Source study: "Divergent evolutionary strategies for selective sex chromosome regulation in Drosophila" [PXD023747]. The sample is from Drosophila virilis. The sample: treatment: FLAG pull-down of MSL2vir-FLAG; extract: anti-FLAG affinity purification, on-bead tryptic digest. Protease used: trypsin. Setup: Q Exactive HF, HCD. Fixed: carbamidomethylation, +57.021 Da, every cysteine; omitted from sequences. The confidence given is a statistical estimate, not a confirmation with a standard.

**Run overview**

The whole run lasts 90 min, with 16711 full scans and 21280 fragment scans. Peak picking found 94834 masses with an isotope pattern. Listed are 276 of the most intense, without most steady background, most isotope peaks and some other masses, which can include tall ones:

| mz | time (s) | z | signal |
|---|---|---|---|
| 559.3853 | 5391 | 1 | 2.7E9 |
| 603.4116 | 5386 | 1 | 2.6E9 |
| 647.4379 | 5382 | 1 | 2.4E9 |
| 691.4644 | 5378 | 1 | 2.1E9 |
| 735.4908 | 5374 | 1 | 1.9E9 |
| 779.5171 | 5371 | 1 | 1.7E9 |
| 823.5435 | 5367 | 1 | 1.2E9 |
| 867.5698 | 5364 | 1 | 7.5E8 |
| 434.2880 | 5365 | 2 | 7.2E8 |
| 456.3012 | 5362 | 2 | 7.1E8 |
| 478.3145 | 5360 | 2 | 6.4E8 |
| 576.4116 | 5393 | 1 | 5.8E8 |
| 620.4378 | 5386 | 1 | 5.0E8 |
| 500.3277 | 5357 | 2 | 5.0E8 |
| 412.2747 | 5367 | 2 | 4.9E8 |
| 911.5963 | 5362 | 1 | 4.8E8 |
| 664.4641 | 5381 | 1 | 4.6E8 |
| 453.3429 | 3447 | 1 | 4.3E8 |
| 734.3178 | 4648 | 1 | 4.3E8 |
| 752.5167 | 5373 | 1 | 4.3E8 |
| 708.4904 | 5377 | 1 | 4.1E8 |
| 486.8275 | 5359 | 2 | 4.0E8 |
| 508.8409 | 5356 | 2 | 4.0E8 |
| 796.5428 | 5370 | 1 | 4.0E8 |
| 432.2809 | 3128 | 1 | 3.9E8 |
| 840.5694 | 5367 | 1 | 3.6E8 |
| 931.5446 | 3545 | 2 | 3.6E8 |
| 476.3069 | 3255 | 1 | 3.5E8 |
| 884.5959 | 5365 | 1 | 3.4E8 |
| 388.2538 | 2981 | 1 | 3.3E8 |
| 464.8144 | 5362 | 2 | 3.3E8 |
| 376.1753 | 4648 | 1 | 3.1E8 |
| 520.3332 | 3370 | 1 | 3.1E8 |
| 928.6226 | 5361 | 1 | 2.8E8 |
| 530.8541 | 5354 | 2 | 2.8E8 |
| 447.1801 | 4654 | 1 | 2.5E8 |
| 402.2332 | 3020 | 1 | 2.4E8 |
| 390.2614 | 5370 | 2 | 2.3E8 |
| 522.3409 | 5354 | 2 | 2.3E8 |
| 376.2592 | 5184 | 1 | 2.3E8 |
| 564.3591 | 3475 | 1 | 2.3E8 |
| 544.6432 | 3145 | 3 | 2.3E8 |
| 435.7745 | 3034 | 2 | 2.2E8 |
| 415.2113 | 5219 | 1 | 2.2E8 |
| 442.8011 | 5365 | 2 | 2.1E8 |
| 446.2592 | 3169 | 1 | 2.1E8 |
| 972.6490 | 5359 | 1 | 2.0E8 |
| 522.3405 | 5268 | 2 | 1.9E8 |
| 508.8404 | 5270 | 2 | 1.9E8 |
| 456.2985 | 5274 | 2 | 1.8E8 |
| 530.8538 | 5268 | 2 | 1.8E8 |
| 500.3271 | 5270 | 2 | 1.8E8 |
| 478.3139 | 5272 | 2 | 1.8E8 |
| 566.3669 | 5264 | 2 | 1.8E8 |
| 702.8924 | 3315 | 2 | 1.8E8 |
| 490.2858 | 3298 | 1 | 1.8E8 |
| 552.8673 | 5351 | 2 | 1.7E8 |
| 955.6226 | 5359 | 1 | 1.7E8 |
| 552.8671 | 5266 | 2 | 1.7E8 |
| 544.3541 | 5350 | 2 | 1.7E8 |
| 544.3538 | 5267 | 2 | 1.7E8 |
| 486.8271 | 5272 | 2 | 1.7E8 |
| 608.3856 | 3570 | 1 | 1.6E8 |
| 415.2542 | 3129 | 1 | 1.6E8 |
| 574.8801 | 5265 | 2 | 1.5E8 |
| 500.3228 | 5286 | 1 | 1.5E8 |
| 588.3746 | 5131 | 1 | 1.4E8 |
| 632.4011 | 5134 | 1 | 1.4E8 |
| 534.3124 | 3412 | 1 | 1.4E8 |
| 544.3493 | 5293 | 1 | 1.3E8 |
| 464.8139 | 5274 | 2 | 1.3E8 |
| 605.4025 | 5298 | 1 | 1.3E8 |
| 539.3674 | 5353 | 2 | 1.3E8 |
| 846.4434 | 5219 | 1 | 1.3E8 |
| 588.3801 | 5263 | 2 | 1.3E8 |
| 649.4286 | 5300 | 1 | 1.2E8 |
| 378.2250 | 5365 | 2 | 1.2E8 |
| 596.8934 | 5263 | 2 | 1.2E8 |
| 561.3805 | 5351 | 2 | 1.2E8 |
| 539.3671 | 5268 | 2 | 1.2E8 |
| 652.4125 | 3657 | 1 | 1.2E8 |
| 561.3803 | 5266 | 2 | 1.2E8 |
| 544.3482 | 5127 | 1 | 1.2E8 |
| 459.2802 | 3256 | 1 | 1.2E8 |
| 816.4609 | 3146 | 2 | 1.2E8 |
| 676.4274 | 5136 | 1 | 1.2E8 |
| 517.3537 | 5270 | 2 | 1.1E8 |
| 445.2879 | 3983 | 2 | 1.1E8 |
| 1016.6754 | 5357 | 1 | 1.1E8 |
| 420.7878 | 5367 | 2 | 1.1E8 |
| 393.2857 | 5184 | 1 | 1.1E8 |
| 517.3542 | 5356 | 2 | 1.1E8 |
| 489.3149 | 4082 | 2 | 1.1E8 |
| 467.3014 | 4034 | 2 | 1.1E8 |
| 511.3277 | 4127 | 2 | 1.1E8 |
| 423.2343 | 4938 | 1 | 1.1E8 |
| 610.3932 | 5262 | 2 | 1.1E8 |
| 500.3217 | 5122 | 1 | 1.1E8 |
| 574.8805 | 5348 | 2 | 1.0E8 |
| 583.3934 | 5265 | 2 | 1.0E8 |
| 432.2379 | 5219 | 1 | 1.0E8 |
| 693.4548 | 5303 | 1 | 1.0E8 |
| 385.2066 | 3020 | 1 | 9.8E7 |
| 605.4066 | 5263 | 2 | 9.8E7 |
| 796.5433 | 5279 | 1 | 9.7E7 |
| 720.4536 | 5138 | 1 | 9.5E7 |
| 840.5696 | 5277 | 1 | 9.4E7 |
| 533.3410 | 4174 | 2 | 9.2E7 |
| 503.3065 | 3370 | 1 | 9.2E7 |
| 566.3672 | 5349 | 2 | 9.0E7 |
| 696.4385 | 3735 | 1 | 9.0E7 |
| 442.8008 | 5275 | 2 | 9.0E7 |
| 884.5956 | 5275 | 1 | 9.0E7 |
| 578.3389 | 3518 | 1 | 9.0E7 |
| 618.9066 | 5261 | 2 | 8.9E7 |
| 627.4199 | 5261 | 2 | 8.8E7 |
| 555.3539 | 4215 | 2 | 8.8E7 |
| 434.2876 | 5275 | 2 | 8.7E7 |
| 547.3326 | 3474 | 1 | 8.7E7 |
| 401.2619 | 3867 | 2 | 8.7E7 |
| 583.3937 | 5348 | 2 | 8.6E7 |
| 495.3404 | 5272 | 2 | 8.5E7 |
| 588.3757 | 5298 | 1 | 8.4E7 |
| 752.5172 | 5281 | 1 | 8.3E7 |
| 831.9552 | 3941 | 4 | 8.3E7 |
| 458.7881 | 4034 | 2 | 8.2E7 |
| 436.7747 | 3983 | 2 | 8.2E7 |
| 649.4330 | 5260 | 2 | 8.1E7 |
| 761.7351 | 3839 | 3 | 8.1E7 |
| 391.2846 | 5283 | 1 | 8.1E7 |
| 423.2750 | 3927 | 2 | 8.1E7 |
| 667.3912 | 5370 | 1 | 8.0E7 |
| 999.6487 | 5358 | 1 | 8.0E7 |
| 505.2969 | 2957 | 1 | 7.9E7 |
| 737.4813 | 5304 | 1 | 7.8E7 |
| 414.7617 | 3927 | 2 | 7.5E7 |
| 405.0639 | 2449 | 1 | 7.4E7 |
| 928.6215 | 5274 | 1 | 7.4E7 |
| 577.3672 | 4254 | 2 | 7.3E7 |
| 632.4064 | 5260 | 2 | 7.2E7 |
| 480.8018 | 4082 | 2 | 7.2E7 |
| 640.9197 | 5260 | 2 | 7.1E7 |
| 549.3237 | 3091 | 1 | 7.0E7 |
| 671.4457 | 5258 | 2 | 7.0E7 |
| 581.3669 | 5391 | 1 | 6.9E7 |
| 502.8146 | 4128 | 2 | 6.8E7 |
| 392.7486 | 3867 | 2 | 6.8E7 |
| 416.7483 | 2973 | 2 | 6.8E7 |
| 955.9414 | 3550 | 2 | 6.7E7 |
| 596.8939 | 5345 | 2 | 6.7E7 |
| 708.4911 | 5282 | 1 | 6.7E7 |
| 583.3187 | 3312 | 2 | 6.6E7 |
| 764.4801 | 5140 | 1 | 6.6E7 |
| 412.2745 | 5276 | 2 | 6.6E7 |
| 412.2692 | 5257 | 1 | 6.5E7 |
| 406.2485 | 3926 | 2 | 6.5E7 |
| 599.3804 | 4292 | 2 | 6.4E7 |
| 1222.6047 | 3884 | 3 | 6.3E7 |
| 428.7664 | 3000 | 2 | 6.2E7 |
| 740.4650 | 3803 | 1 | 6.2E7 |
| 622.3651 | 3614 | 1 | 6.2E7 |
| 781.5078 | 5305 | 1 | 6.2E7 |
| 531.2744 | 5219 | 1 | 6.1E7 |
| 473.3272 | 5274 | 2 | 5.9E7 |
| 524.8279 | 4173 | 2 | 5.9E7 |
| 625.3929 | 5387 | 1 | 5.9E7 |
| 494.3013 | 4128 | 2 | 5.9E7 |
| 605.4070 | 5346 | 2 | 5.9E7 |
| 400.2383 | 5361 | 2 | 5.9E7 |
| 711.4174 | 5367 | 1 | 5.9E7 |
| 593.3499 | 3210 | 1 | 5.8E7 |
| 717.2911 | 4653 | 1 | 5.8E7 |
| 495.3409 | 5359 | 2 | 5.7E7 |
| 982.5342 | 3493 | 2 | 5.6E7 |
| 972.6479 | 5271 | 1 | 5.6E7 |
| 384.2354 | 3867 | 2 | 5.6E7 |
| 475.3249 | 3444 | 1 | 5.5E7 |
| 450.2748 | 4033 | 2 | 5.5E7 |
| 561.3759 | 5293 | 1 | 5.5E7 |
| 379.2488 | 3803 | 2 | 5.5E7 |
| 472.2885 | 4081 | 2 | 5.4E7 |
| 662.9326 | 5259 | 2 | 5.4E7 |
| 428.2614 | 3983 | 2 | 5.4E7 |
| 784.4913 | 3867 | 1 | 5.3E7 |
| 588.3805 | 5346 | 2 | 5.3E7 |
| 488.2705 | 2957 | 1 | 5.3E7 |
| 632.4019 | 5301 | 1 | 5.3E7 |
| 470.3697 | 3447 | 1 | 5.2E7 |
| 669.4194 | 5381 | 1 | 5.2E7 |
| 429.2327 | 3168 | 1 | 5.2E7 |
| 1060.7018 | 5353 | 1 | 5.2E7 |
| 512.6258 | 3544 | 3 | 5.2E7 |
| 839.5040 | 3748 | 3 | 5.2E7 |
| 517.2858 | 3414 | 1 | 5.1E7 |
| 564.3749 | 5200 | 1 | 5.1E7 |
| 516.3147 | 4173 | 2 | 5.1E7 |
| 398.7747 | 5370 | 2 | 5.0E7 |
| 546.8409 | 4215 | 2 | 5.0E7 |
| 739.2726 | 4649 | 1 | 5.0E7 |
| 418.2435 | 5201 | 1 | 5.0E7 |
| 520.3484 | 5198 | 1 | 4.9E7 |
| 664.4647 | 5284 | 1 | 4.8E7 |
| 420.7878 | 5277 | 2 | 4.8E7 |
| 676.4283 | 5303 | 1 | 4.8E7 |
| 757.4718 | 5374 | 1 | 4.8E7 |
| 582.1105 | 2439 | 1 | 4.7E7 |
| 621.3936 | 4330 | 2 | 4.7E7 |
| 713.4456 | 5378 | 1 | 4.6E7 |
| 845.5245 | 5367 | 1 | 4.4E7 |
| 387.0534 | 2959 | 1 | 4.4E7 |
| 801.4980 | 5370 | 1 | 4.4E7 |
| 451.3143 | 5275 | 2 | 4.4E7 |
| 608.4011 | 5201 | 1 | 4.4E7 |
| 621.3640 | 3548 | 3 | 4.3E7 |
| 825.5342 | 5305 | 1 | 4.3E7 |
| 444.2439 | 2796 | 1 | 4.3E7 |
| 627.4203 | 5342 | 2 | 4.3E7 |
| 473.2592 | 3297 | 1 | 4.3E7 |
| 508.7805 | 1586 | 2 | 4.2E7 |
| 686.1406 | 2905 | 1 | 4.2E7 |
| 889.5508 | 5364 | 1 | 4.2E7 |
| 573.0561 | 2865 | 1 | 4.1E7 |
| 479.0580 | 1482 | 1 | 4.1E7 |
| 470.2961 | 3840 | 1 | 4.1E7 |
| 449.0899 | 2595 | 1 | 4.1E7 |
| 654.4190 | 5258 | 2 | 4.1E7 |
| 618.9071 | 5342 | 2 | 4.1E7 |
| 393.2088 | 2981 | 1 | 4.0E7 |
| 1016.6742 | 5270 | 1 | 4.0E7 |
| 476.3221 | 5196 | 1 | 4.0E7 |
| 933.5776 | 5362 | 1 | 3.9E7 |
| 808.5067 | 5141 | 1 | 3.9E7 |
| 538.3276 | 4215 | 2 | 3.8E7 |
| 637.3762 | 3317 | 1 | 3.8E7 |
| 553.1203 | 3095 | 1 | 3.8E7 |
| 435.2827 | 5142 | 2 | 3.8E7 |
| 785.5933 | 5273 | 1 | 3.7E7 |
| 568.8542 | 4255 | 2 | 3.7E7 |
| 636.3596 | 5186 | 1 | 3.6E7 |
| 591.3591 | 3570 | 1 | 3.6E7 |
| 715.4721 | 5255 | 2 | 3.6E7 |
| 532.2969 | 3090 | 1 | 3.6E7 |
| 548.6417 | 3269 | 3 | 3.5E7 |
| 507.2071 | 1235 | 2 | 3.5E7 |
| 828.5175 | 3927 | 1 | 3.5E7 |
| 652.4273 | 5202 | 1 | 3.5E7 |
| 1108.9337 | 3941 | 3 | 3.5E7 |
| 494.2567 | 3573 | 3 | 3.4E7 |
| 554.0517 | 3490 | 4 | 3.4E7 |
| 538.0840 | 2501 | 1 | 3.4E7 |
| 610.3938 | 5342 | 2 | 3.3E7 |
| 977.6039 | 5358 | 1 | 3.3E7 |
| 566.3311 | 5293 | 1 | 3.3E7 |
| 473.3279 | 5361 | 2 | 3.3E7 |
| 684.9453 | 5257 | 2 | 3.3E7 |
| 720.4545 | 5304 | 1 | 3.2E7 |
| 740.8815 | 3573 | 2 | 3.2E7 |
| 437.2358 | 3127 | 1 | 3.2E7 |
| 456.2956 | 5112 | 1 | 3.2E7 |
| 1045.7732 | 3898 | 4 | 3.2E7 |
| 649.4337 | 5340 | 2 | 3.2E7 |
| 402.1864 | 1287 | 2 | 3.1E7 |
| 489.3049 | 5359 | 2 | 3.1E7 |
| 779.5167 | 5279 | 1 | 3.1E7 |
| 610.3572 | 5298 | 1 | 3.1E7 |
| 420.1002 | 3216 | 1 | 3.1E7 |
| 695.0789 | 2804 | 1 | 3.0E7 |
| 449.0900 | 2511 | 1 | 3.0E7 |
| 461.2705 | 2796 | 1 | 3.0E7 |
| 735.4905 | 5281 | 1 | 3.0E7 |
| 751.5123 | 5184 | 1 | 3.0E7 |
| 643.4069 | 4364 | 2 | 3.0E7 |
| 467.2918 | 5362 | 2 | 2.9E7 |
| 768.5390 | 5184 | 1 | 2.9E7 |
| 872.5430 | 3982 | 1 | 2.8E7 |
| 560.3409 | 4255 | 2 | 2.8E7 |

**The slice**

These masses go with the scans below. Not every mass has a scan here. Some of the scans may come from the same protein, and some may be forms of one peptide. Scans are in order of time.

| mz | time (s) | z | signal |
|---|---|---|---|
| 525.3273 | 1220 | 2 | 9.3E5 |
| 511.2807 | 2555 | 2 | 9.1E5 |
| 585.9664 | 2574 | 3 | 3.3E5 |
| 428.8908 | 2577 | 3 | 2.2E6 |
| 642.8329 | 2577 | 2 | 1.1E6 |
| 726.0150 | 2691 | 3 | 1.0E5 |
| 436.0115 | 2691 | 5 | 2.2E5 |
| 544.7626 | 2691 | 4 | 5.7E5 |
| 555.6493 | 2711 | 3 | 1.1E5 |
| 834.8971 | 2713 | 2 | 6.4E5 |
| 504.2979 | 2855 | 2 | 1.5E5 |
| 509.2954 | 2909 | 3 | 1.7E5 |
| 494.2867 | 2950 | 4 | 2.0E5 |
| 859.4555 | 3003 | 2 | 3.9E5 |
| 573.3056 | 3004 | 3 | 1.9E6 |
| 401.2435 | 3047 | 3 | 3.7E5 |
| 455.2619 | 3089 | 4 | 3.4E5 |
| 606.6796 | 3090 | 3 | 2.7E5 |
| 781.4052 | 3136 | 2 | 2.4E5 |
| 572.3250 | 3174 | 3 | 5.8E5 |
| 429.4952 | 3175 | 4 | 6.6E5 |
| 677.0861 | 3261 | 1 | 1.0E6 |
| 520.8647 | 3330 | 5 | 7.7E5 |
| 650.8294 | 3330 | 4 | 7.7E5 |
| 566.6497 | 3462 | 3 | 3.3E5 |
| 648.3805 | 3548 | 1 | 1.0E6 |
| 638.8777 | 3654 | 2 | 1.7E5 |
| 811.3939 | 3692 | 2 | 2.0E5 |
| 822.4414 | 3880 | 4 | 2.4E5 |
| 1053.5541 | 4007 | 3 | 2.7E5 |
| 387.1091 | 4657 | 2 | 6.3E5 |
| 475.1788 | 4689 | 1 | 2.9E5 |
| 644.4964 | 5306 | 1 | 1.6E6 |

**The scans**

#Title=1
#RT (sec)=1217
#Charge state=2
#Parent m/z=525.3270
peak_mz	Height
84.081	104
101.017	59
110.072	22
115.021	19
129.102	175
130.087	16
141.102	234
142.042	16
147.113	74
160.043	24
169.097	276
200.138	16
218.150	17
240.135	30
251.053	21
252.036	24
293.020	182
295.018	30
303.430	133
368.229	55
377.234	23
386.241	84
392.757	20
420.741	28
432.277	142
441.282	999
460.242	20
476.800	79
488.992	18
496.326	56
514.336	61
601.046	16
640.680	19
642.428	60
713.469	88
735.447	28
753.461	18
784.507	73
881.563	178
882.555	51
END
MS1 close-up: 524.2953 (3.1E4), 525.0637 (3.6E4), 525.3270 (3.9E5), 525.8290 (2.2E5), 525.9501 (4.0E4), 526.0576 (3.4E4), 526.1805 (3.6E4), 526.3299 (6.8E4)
Match: PAPAAKKPAAK
Confidence in the match: high, 99%
Other candidates: n/a
Protein: Large ribosomal subunit protein uL30 (Dvir\GJ17944, B4M9C2)
Peak assignments: 441.282 y(9)++; 169.097 b(2); 141.102 a(2); 881.563 y(9); 129.102 y(1)-H2O; 84.081 imm. K-NH3; 713.469 y(7); 386.241 y(4); 476.800 y(10)++; 147.113 y(1); 784.507 y(8); 514.336 y(5); 642.428 y(6); 496.326 internal PAAKK; 368.229 y(4)-H2O; 240.135 internal APA; 392.757 y(8)++; 218.150 y(2); 130.087 y(1)-NH3; 200.138 y(2)-H2O

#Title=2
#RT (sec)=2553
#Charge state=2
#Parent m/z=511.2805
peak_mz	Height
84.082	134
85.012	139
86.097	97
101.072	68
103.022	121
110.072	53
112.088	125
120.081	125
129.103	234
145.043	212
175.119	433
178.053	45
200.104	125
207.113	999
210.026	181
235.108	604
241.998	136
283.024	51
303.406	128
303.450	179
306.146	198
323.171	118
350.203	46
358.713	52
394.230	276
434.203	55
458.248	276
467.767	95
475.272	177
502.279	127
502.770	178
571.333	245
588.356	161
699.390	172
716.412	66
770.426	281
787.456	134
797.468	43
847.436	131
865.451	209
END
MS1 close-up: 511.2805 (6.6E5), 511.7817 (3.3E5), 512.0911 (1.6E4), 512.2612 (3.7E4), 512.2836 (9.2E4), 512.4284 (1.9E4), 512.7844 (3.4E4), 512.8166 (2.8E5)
Match: SFAQISGRR
Confidence in the match: high, 99%
Other candidates: n/a
Protein: Uncharacterized protein, isoform A (Dvir\GJ14541, B4MC03)
Peak assignments: 207.113 a(2); 235.108 b(2); 175.119 y(1); 770.426 y(7)-NH3; 394.230 y(7)++; 458.248 y(4)-NH3; 571.333 y(5)-NH3; 306.146 b(3); 502.770 parent-NH3++; 475.272 y(4); 699.390 y(6)-NH3; 588.356 y(5); 787.456 y(7); 847.436 b(8); 502.279 parent-H2O++; 120.081 imm. F; 112.088 imm. R-NH3; 200.104 internal AQ; 86.097 imm. L/I; 467.767 y(8)++; 101.072 imm. Q; 716.412 y(6); 434.203 b(4); 358.713 y(6)++; 350.203 y(6)-NH3++

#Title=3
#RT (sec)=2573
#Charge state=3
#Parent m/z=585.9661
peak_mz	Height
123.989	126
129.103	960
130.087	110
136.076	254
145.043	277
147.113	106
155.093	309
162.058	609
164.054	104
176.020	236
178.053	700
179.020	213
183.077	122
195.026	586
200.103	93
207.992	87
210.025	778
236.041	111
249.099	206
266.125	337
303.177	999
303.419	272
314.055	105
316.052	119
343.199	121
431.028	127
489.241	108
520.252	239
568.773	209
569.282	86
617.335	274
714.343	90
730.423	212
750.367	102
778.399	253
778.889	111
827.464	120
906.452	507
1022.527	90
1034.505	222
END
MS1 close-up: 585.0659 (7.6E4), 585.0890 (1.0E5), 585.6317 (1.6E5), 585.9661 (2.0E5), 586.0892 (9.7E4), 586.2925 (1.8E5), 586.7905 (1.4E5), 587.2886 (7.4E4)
Match: AQKYQNEYIKADQR isolated at M+1
Confidence in the match: high, 98%
Other candidates: n/a
Protein: Large ribosomal subunit protein uL30 (Dvir\GJ17944, B4M9C2)
Peak assignments: 303.177 y(2); 617.335 y(5); 136.076 imm. Y; 778.399 y(12)++; 730.423 y(6); 183.077 b(2)-NH3; 489.241 y(4); 200.103 b(2); 1022.527 y(8); 714.343 y(11)++

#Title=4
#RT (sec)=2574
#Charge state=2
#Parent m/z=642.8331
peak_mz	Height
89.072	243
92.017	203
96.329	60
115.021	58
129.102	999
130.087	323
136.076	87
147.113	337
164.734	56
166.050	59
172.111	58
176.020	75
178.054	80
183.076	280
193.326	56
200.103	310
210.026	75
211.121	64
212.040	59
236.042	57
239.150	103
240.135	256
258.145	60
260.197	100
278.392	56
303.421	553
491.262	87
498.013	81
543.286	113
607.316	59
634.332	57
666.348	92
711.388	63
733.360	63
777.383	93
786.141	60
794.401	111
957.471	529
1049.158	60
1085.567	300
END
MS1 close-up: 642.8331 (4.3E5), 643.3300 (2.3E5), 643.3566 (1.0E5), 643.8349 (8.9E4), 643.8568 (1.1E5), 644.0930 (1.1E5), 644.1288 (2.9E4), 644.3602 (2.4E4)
Match: AQKYQNEYIK
Confidence in the match: high, 99%
Other candidates: n/a
Protein: Large ribosomal subunit protein uL30 (Dvir\GJ17944, B4M9C2)
Peak assignments: 129.102 y(1)-H2O; 957.471 y(7); 147.113 y(1); 130.087 y(1)-NH3; 200.103 b(2); 1085.567 y(8); 183.076 b(2)-NH3; 543.286 y(8)++; 794.401 y(6); 260.197 y(2); 777.383 y(6)-NH3; 666.348 y(5); 136.076 imm. Y; 491.262 b(4); 733.360 b(6); 607.316 y(9)++; 172.111 a(2)

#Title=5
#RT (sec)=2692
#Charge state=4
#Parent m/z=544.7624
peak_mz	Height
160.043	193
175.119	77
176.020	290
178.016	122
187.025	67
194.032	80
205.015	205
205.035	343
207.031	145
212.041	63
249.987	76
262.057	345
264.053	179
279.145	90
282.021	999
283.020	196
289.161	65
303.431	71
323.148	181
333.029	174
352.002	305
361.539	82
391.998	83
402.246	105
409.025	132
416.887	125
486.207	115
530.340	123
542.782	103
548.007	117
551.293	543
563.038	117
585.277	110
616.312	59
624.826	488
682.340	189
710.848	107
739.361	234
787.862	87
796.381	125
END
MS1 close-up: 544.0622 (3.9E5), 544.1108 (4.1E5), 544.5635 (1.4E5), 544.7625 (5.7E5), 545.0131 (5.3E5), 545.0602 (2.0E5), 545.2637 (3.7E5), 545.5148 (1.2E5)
Match: ANHYVNGGDFGNREDKINR
Confidence in the match: high, 99%
Other candidates: n/a
Protein: Large ribosomal subunit protein uL30 (Dvir\GJ17944, B4M9C2)
Peak assignments: 551.293 y(9)++; 624.826 y(10)++; 739.361 y(13)++; 682.340 y(11)++; 323.148 b(3); 796.381 y(14)++; 416.887 y(10)+++; 530.340 y(4); 486.207 b(4); 585.277 b(5); 710.848 y(12)++; 402.246 y(3); 542.782 y(9)-NH3++; 787.862 y(14)-NH3++; 175.119 y(1); 289.161 y(2); 616.312 y(10)-NH3++

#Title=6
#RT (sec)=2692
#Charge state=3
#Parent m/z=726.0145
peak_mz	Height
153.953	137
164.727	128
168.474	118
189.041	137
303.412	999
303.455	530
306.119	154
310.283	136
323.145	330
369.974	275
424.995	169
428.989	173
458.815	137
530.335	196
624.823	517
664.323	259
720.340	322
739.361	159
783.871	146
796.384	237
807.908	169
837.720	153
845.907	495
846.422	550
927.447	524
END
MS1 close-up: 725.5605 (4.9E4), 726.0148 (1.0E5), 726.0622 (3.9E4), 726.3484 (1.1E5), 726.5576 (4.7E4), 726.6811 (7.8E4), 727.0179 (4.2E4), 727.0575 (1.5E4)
The same neutral mass as scan 5, at another charge and at about the same time. The peaks in common include scan 5's b(3), y(4), y(10)++, y(13)++ and y(14)++.
Match: ANHYVNGGDFGNREDKINR
Confidence in the match: fairly high, 90%
Other candidates: n/a
Protein: Large ribosomal subunit protein uL30 (Dvir\GJ17944, B4M9C2)
Peak assignments: 927.447 y(16)++; 624.823 y(10)++; 845.907 y(15)++; 323.145 b(3); 720.340 parent-NH3+++; 664.323 y(17)+++; 796.384 y(14)++; 530.335 y(4); 739.361 y(13)++; 306.119 b(3)-NH3

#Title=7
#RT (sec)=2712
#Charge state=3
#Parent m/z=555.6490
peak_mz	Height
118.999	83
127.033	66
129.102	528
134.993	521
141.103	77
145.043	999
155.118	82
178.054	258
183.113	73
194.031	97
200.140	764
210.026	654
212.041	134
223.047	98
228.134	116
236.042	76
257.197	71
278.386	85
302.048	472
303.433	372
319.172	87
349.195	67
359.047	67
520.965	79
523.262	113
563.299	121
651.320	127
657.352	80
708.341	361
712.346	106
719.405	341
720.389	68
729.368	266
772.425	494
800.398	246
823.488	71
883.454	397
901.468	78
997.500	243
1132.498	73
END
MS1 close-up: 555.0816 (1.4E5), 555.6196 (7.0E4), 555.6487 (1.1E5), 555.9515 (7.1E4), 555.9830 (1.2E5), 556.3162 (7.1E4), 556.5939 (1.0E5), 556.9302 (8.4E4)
Match: NIAIKKNPEELNGPK
Confidence in the match: fairly high, 90%
Other candidates: n/a
Protein: Poly [ADP-ribose] polymerase (Dvir\GJ11149, B4MC98)
Peak assignments: 200.140 a(2); 129.102 y(1)-H2O; 883.454 y(8); 719.405 y(13)++; 997.500 y(9); 563.299 y(10)++; 228.134 b(2); 657.352 y(6)

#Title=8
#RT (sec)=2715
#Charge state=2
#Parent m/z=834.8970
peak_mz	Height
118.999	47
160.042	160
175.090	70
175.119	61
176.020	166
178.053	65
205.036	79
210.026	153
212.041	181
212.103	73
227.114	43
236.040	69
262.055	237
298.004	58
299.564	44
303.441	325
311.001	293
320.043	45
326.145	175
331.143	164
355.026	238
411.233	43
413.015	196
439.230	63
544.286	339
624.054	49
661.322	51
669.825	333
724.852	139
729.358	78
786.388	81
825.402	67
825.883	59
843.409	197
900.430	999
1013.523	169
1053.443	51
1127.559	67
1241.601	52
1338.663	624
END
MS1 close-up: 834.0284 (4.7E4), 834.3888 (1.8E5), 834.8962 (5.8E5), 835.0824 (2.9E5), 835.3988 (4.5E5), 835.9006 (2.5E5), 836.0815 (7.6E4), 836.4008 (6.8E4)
Match: MAQPNNLGGGGGAPASGGR
Confidence in the match: high, 99%
Other candidates: n/a
Protein: Uncharacterized protein, isoform A (Dvir\GJ14541, B4MC03)
Peak assignments: 900.430 y(12); 1338.663 y(16); 544.286 y(6); 669.825 y(16)++; 843.409 y(11); 326.145 internal PNN; 1013.523 y(13); 331.143 b(3); 724.852 y(17)-H2O++; 786.388 y(10); 729.358 y(9); 212.103 internal PN; 175.090 a(2); 825.402 y(11)-H2O; 1127.559 y(14); 439.230 internal PNNL; 175.119 y(1); 825.883 parent-H2O++; 1241.601 y(15); 661.322 y(16)-NH3++

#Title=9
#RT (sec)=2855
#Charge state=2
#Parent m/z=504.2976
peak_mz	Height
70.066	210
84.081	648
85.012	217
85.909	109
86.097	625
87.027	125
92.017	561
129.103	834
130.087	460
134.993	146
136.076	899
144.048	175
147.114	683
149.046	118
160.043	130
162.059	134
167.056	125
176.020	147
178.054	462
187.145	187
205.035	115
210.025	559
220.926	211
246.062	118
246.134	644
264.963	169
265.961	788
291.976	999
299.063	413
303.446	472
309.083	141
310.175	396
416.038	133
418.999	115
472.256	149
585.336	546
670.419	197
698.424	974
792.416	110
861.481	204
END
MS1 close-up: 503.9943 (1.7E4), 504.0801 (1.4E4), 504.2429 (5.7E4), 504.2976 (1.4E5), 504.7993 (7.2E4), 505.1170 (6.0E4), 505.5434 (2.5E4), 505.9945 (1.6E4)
Match: SVRELIYK
Confidence in the match: medium, 75%
Other candidates: n/a
Protein: Large ribosomal subunit protein uL30 (Dvir\GJ17944, B4M9C2), if the peptide is right
Peak assignments: 698.424 b(6); 136.076 imm. Y; 129.103 y(1)-H2O; 147.114 y(1); 84.081 imm. K-NH3; 86.097 imm. L/I; 585.336 b(5); 130.087 y(1)-NH3; 310.175 y(2); 861.481 b(7); 472.256 b(4)

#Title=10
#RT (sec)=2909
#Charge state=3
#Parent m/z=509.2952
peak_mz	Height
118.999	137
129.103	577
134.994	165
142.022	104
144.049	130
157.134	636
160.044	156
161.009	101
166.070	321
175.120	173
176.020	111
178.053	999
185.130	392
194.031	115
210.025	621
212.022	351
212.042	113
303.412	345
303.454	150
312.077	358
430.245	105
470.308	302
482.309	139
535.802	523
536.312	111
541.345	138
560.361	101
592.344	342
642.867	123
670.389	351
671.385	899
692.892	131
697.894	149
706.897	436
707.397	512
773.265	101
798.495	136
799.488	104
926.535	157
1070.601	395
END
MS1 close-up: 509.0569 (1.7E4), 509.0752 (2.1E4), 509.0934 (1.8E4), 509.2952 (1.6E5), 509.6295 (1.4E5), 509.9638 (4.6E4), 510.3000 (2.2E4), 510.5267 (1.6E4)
Match: LAGTLGSGAKEAPVVR
Confidence in the match: high, 99%
Other candidates: n/a
Protein: Kinesin motor domain-containing protein (Dvir\GJ13594, B4LE25)
Peak assignments: 671.385 y(14)++; 157.134 a(2); 535.802 y(11)++; 707.397 y(15)++ isotope; 706.897 y(15)++; 1070.601 y(11); 185.130 b(2); 670.389 y(6); 592.344 y(12)++; 470.308 y(4); 175.120 y(1); 926.535 y(9); 697.894 y(15)-H2O++; 541.345 y(5); 798.495 y(7); 642.867 y(13)++

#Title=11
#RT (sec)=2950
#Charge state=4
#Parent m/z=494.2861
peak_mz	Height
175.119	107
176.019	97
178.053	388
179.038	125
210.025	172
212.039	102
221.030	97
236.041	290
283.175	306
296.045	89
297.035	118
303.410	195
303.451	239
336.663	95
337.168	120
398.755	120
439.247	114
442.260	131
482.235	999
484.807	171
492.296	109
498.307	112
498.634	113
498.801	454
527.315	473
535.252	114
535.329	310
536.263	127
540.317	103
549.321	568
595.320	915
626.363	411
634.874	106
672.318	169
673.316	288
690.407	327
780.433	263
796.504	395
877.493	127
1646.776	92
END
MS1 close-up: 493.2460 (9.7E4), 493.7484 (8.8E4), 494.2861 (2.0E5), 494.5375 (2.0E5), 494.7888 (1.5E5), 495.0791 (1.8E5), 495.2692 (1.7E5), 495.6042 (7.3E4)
Match: RSIRPTATLTPGKLGSYR
Confidence in the match: fairly high, 90%
Other candidates: n/a
Protein: Uncharacterized protein, isoform A (Dvir\GJ14541, B4MC03)
Peak assignments: 482.235 y(4); 595.320 y(5); 549.321 b(10)++; 498.801 b(9)++; 626.363 b(12)++; 690.407 b(13)++; 283.175 internal PGK; 780.433 y(7); 442.260 b(8)++; 877.493 y(8); 439.247 y(8)++; 498.307 b(14)+++; 175.119 y(1); 540.317 b(10)-H2O++

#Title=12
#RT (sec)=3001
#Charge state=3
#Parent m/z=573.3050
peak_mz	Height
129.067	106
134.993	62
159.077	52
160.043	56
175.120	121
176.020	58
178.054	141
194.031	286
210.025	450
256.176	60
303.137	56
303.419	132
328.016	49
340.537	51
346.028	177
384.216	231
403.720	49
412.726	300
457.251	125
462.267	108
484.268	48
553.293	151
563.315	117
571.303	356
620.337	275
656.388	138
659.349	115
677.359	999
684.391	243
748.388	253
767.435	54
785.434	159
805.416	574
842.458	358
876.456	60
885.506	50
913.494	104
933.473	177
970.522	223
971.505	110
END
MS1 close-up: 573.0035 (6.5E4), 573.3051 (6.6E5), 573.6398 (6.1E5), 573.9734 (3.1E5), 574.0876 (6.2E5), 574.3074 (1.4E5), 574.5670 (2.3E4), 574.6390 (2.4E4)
Match: RVPMSLTGAGAGGTTVSR
Confidence in the match: high, 99%
Other candidates: n/a
Protein: Uncharacterized protein, isoform A (Dvir\GJ14541, B4MC03)
Peak assignments: 677.359 y(7); 805.416 y(9); 842.458 b(8); 571.303 b(5); 412.726 b(8)-H2O++; 620.337 y(6); 748.388 y(8); 684.391 b(6); 384.216 b(7)-H2O++; 970.522 b(10); 933.473 y(11); 785.434 b(7); 553.293 b(5)-H2O; 656.388 a(6); 457.251 b(9)++; 175.120 y(1); 563.315 y(5); 659.349 y(7)-H2O; 462.267 y(4); 129.067 internal GA; 913.494 b(9); 876.456 y(10); 256.176 b(2); 159.077 internal TG; 484.268 b(4)

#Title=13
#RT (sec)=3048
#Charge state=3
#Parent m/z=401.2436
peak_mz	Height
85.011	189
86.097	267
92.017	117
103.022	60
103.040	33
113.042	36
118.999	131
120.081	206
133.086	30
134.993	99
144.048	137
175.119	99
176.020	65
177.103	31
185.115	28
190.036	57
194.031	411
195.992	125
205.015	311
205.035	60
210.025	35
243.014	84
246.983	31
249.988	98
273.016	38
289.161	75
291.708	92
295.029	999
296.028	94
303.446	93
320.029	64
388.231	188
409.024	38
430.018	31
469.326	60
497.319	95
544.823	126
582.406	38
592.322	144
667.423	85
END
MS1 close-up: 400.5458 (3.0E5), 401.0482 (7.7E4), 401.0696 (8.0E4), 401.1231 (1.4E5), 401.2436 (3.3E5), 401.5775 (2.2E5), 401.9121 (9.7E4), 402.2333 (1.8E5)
Match: IIRGGIGFVNR
Confidence in the match: high, 99%
Other candidates: n/a
Protein: Uncharacterized protein, isoform A (Dvir\GJ15800, B4LRM5)
Peak assignments: 86.097 imm. L/I; 120.081 imm. F; 388.231 y(3); 592.322 y(5); 544.823 y(10)++; 175.119 y(1); 497.319 b(5); 667.423 b(7); 289.161 y(2); 469.326 a(5)

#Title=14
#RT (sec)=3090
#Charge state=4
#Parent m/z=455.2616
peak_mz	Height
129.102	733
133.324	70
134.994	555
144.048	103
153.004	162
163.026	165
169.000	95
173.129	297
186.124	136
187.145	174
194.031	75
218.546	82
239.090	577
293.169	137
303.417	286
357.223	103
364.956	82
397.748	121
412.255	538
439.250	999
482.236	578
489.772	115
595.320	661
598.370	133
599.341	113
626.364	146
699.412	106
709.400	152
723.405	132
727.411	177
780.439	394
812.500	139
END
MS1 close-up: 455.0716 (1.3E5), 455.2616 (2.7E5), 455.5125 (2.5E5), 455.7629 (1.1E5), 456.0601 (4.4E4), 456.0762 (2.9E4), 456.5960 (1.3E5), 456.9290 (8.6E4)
Compared with scan 11, the neutral mass is about 156.10 Da lighter. Shared peaks include that scan's y(4), y(5), y(7) and y(8)++.
Match: SIRPTATLTPGKLGSYR
Confidence in the match: high, 99%
Other candidates: n/a
Protein: Uncharacterized protein, isoform A (Dvir\GJ14541, B4MC03)
Peak assignments: 439.250 y(8)++; 595.320 y(5); 482.236 y(4); 780.439 y(7); 173.129 a(2); 727.411 b(7); 709.400 b(7)-H2O; 626.364 b(6); 293.169 y(8)+++; 186.124 internal GK; 598.370 a(6); 489.772 y(9)++; 699.412 a(7); 357.223 b(3)

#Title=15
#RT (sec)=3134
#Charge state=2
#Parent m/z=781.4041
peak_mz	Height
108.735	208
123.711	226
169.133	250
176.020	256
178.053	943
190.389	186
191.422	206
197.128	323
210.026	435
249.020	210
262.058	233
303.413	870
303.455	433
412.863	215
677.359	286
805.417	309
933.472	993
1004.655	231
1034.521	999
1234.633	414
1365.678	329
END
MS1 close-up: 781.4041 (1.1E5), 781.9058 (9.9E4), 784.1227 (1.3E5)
Relative to scan 12, this peptide measures about 156.10 Da lighter. Shared peaks include that scan's y(7), y(9) and y(11).
Match: VPMSLTGAGAGGTTVSR
Confidence in the match: fairly high, 90%
Other candidates: n/a
Protein: Uncharacterized protein, isoform A (Dvir\GJ14541, B4MC03)
Peak assignments: 1034.521 y(12); 933.472 y(11); 1234.633 y(14); 1365.678 y(15); 197.128 b(2); 805.417 y(9); 677.359 y(7); 169.133 a(2)

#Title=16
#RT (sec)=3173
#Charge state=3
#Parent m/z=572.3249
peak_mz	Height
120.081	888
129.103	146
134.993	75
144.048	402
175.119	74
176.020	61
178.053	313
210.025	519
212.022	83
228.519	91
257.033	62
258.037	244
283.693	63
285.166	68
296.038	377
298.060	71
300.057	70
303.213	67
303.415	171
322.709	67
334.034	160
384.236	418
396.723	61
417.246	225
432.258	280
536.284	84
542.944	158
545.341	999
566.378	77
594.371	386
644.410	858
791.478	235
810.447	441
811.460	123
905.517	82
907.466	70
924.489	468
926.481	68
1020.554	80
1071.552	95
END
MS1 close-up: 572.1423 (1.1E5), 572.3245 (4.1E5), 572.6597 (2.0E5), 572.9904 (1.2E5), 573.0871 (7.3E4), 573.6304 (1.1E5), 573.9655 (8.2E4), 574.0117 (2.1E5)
Match: QRVPITDNFVIERK
Confidence in the match: high, 99%
Other candidates: n/a
Protein: Large ribosomal subunit protein uL30 (Dvir\GJ17944, B4M9C2)
Peak assignments: 545.341 y(4); 120.081 imm. F; 644.410 y(5); 924.489 b(8); 810.447 b(7); 384.236 b(3); 594.371 b(5); 432.258 y(3); 791.478 y(6); 129.103 y(1)-H2O; 1071.552 b(9); 536.284 b(9)++; 905.517 y(7); 1020.554 y(8); 566.378 a(5); 907.466 b(8)-NH3; 285.166 b(2); 303.213 y(2); 322.709 y(5)++; 396.723 b(7)-H2O++

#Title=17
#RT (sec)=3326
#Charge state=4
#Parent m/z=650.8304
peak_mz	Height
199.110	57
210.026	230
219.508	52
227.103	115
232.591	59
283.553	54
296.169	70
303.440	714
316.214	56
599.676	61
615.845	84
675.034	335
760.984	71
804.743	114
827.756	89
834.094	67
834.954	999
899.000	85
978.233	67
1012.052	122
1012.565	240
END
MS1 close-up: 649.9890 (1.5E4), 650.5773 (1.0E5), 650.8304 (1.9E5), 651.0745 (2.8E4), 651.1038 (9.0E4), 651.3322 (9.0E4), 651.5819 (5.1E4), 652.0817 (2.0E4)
Match: TSDDGTPEKPFGHALVAGIDRYPR isolated at M+1
Confidence in the match: low, 60%
Other candidates: n/a
Protein: 60S ribosomal protein L27 (Dvir\GJ10202, B4M4N7), if the peptide is right
Peak assignments: 834.954 y(15)++; 675.034 y(18)+++; 1012.052 y(18)++; 227.103 internal PE; 899.000 y(16)++; 615.845 y(11)++; 296.169 y(4)++; 599.676 y(16)+++

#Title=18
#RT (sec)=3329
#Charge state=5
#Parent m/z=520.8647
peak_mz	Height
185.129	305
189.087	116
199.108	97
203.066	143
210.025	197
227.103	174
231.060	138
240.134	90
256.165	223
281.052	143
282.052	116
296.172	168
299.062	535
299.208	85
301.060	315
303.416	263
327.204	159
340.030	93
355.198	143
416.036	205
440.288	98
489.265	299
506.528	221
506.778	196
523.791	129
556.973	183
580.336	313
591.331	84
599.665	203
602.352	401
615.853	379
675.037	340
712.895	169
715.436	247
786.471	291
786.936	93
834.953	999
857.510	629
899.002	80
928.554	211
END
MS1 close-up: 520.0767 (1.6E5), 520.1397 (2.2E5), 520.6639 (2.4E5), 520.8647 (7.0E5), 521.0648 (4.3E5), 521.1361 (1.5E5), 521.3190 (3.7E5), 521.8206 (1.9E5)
Match: TSDDGTPEKPFGHALVAGIDRYPR isolated at M+1
Confidence in the match: fairly high, 90%
Other candidates: n/a
Protein: 60S ribosomal protein L27 (Dvir\GJ10202, B4M4N7)
Peak assignments: 834.953 y(15)++; 615.853 y(11)++; 675.037 y(18)+++; 580.336 y(10)++; 599.665 y(16)+++; 556.973 y(15)+++; 712.895 y(13)++; 296.172 y(4)++; 355.198 internal PEK; 523.791 y(9)++; 189.087 b(2); 591.331 y(4); 899.002 y(16)++

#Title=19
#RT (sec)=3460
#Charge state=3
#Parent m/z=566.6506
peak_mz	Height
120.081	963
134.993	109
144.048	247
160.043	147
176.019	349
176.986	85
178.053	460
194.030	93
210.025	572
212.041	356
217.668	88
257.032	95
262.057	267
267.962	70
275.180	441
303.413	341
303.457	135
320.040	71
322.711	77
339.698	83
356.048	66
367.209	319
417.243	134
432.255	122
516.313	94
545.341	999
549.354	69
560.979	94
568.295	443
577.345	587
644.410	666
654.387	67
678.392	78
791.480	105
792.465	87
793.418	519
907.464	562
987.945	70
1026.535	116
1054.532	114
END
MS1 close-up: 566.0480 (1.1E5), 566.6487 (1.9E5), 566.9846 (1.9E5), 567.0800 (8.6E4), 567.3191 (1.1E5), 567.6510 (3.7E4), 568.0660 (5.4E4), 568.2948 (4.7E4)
Against scan 16, this peptide measures about 17.02 Da lighter. The peaks in common include that scan's y(3), y(4), y(5), y(5)++ and y(6). Moved by the same mass: that scan's b(3) to 367.209, b(5) to 577.345, b(7) to 793.418, b(8) to 907.464, b(9) to 1054.532.
Match: (-17.03)-QRVPITDNFVIERK
Confidence in the match: high, 99%
Other candidates: n/a
Protein: Large ribosomal subunit protein uL30 (Dvir\GJ17944, B4M9C2)
Peak assignments: 545.341 y(4); 120.081 imm. F; 644.410 y(5); 577.345 b(5); 907.464 b(8); 793.418 b(7); 568.295 b(10)-H2O++; 367.209 b(3); 432.255 y(3); 1026.535 a(9); 1054.532 b(9); 791.480 y(6); 560.979 parent-NH3+++; 339.698 b(6)++; 678.392 b(6); 322.711 y(5)++; 549.354 a(5)

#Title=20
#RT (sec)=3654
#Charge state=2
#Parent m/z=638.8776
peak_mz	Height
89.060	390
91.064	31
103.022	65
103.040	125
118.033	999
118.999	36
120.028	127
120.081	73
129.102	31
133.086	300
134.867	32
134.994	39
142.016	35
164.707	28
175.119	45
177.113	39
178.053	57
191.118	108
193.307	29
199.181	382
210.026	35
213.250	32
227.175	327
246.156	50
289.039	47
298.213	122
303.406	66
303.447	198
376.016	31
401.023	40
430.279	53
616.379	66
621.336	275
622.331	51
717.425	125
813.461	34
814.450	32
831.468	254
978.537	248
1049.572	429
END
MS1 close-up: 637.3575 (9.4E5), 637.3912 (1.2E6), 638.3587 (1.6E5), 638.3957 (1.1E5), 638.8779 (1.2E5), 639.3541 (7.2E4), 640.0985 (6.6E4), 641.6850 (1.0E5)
Match: ILAFNTSVAIAR isolated at M+1
Confidence in the match: high, 99%
Other candidates: n/a
Protein: HEAT repeat-containing protein 1 (Dvir\GJ21290, B4LRQ0)
Peak assignments: 1049.572 y(10); 199.181 a(2); 227.175 b(2); 831.468 y(8); 978.537 y(9); 717.425 y(7); 298.213 b(3); 120.081 imm. F; 616.379 y(6); 430.279 y(4); 246.156 y(2); 175.119 y(1); 813.461 y(8)-H2O

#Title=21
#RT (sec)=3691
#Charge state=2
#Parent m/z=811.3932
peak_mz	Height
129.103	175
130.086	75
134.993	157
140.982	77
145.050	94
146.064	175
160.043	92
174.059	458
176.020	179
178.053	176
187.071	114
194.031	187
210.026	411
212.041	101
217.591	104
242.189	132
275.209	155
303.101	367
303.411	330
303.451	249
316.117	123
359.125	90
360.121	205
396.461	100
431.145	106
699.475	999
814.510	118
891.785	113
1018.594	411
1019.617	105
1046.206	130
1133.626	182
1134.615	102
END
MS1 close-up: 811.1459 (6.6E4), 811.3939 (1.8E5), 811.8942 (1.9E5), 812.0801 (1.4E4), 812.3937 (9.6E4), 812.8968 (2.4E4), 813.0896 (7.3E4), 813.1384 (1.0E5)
Match: (+42.01)-MEGEDGFDPTLLKK
Confidence in the match: high, 99%
Other candidates: n/a
Protein: Eukaryotic translation initiation factor 2 subunit 2 (Dvir\GJ13811, B4LGP4)
Peak assignments: 699.475 y(6); 174.059 b(1); 1018.594 y(9); 303.101 b(2); 360.121 b(3); 1133.626 y(10); 129.103 y(1)-H2O; 146.064 a(1); 275.209 y(2); 242.189 internal LK; 814.510 y(7); 187.071 internal EG; 130.086 y(1)-NH3

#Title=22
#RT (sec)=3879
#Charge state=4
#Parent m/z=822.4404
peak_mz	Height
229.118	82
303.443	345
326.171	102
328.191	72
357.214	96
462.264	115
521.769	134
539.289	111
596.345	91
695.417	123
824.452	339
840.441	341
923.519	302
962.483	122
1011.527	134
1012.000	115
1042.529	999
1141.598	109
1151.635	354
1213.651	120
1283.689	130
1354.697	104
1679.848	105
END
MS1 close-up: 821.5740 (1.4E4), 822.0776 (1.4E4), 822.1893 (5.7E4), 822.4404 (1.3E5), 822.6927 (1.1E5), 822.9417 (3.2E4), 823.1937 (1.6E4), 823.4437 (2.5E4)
Match: KVEPAAVEVIDLVNEPEVAAAVPNTPNSERK isolated at M+1
Confidence in the match: fairly high, 85%
Other candidates: KVEPAAVEVIDLVN(+0.98)EPEVAAAVPNTPNSERK, very low, 5%
Protein: Uncharacterized protein, isoform A (Dvir\GJ14541, B4MC03)
Peak assignments under the best match: 1042.529 y(9); 1151.635 b(11); 840.441 y(16)++; 824.452 b(8); 923.519 b(9); 1011.527 y(19)++; 521.769 y(9)++; 695.417 b(7); 462.264 b(9)++; 1141.598 y(10); 326.171 internal VEP; 357.214 b(3); 596.345 b(6); 229.118 internal VE

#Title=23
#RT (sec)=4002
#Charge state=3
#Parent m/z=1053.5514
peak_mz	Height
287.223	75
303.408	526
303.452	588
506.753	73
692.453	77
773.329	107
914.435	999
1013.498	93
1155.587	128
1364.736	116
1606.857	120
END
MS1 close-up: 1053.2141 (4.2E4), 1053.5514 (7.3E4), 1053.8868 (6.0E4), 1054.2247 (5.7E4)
Match: KVEPAAVEVIDLVNEPEVAAAVPNTPNSER isolated at M+1
Confidence in the match: low, 60%
Other candidates: n/a
Protein: Uncharacterized protein, isoform A (Dvir\GJ14541, B4MC03), if the peptide is right
Peak assignments: 914.435 y(8); 1155.587 y(11); 1606.857 b(15); 1013.498 y(9)

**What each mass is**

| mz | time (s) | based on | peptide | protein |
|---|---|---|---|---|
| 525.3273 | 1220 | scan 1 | PAPAAKKPAAK | Large ribosomal subunit protein uL30 (B4M9C2) |
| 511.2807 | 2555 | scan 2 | SFAQISGRR | Uncharacterized protein, isoform A (B4MC03) |
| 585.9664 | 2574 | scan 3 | AQKYQNEYIKADQR isolated at M+1 | Large ribosomal subunit protein uL30 (B4M9C2) |
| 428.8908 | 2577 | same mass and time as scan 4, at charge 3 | AQKYQNEYIK | Large ribosomal subunit protein uL30 (B4M9C2) |
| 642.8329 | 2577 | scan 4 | AQKYQNEYIK | Large ribosomal subunit protein uL30 (B4M9C2) |
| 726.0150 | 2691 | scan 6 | ANHYVNGGDFGNREDKINR | Large ribosomal subunit protein uL30 (B4M9C2) |
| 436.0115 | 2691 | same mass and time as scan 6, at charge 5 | ANHYVNGGDFGNREDKINR | Large ribosomal subunit protein uL30 (B4M9C2) |
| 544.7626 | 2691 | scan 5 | ANHYVNGGDFGNREDKINR | Large ribosomal subunit protein uL30 (B4M9C2) |
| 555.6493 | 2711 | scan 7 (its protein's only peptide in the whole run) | NIAIKKNPEELNGPK | Poly [ADP-ribose] polymerase (B4MC98) (rests on one peptide) |
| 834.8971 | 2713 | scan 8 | MAQPNNLGGGGGAPASGGR | Uncharacterized protein, isoform A (B4MC03) |
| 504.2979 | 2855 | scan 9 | SVRELIYK (uncertain) | Large ribosomal subunit protein uL30 (B4M9C2), if the peptide is right |
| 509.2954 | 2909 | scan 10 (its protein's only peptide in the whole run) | LAGTLGSGAKEAPVVR | Kinesin motor domain-containing protein (B4LE25) (rests on one peptide) |
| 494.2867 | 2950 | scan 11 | RSIRPTATLTPGKLGSYR | Uncharacterized protein, isoform A (B4MC03) |
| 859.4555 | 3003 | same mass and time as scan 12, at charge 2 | RVPMSLTGAGAGGTTVSR | Uncharacterized protein, isoform A (B4MC03) |
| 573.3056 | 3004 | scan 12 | RVPMSLTGAGAGGTTVSR | Uncharacterized protein, isoform A (B4MC03) |
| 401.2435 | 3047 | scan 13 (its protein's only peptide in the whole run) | IIRGGIGFVNR | Uncharacterized protein, isoform A (B4LRM5) (rests on one peptide) |
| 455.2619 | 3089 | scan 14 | SIRPTATLTPGKLGSYR | Uncharacterized protein, isoform A (B4MC03) |
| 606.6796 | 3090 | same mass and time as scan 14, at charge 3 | SIRPTATLTPGKLGSYR | Uncharacterized protein, isoform A (B4MC03) |
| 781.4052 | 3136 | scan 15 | VPMSLTGAGAGGTTVSR | Uncharacterized protein, isoform A (B4MC03) |
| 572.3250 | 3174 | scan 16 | QRVPITDNFVIERK | Large ribosomal subunit protein uL30 (B4M9C2) |
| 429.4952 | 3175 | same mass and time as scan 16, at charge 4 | QRVPITDNFVIERK | Large ribosomal subunit protein uL30 (B4M9C2) |
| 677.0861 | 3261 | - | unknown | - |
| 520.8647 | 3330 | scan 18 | TSDDGTPEKPFGHALVAGIDRYPR isolated at M+1 | 60S ribosomal protein L27 (B4M4N7) |
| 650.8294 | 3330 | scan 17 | TSDDGTPEKPFGHALVAGIDRYPR isolated at M+1 (uncertain) | 60S ribosomal protein L27 (B4M4N7), if the peptide is right |
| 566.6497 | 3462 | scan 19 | (-17.03)-QRVPITDNFVIERK | Large ribosomal subunit protein uL30 (B4M9C2) |
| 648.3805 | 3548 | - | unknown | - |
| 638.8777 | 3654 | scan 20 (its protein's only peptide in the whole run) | ILAFNTSVAIAR isolated at M+1 | HEAT repeat-containing protein 1 (B4LRQ0) (rests on one peptide) |
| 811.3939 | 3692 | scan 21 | (+42.01)-MEGEDGFDPTLLKK | Eukaryotic translation initiation factor 2 subunit 2 (B4LGP4) |
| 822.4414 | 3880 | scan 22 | KVEPAAVEVIDLVNEPEVAAAVPNTPNSERK isolated at M+1 | Uncharacterized protein, isoform A (B4MC03) |
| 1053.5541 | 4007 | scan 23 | KVEPAAVEVIDLVNEPEVAAAVPNTPNSER isolated at M+1 (uncertain) | Uncharacterized protein, isoform A (B4MC03), if the peptide is right |
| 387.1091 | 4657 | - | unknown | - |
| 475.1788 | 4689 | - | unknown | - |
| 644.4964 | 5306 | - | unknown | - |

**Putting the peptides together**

- Scans 1, 3, 4, 5, 6, 16 and 19: 5 peptides of Large ribosomal subunit protein uL30 (Dvir\GJ17944, B4M9C2). These scans cover residues 2-12, 57-70, 168-181 and 228-246 of its 252 residues. Scan 9 may belong here too.
- Scans 2, 8, 11, 12, 14, 15 and 22: 7 peptides of Uncharacterized protein, isoform A (Dvir\GJ14541, B4MC03). These scans cover residues 5-41, 195-225 and 327-352 of its 548 residues. Scan 23 may belong here too.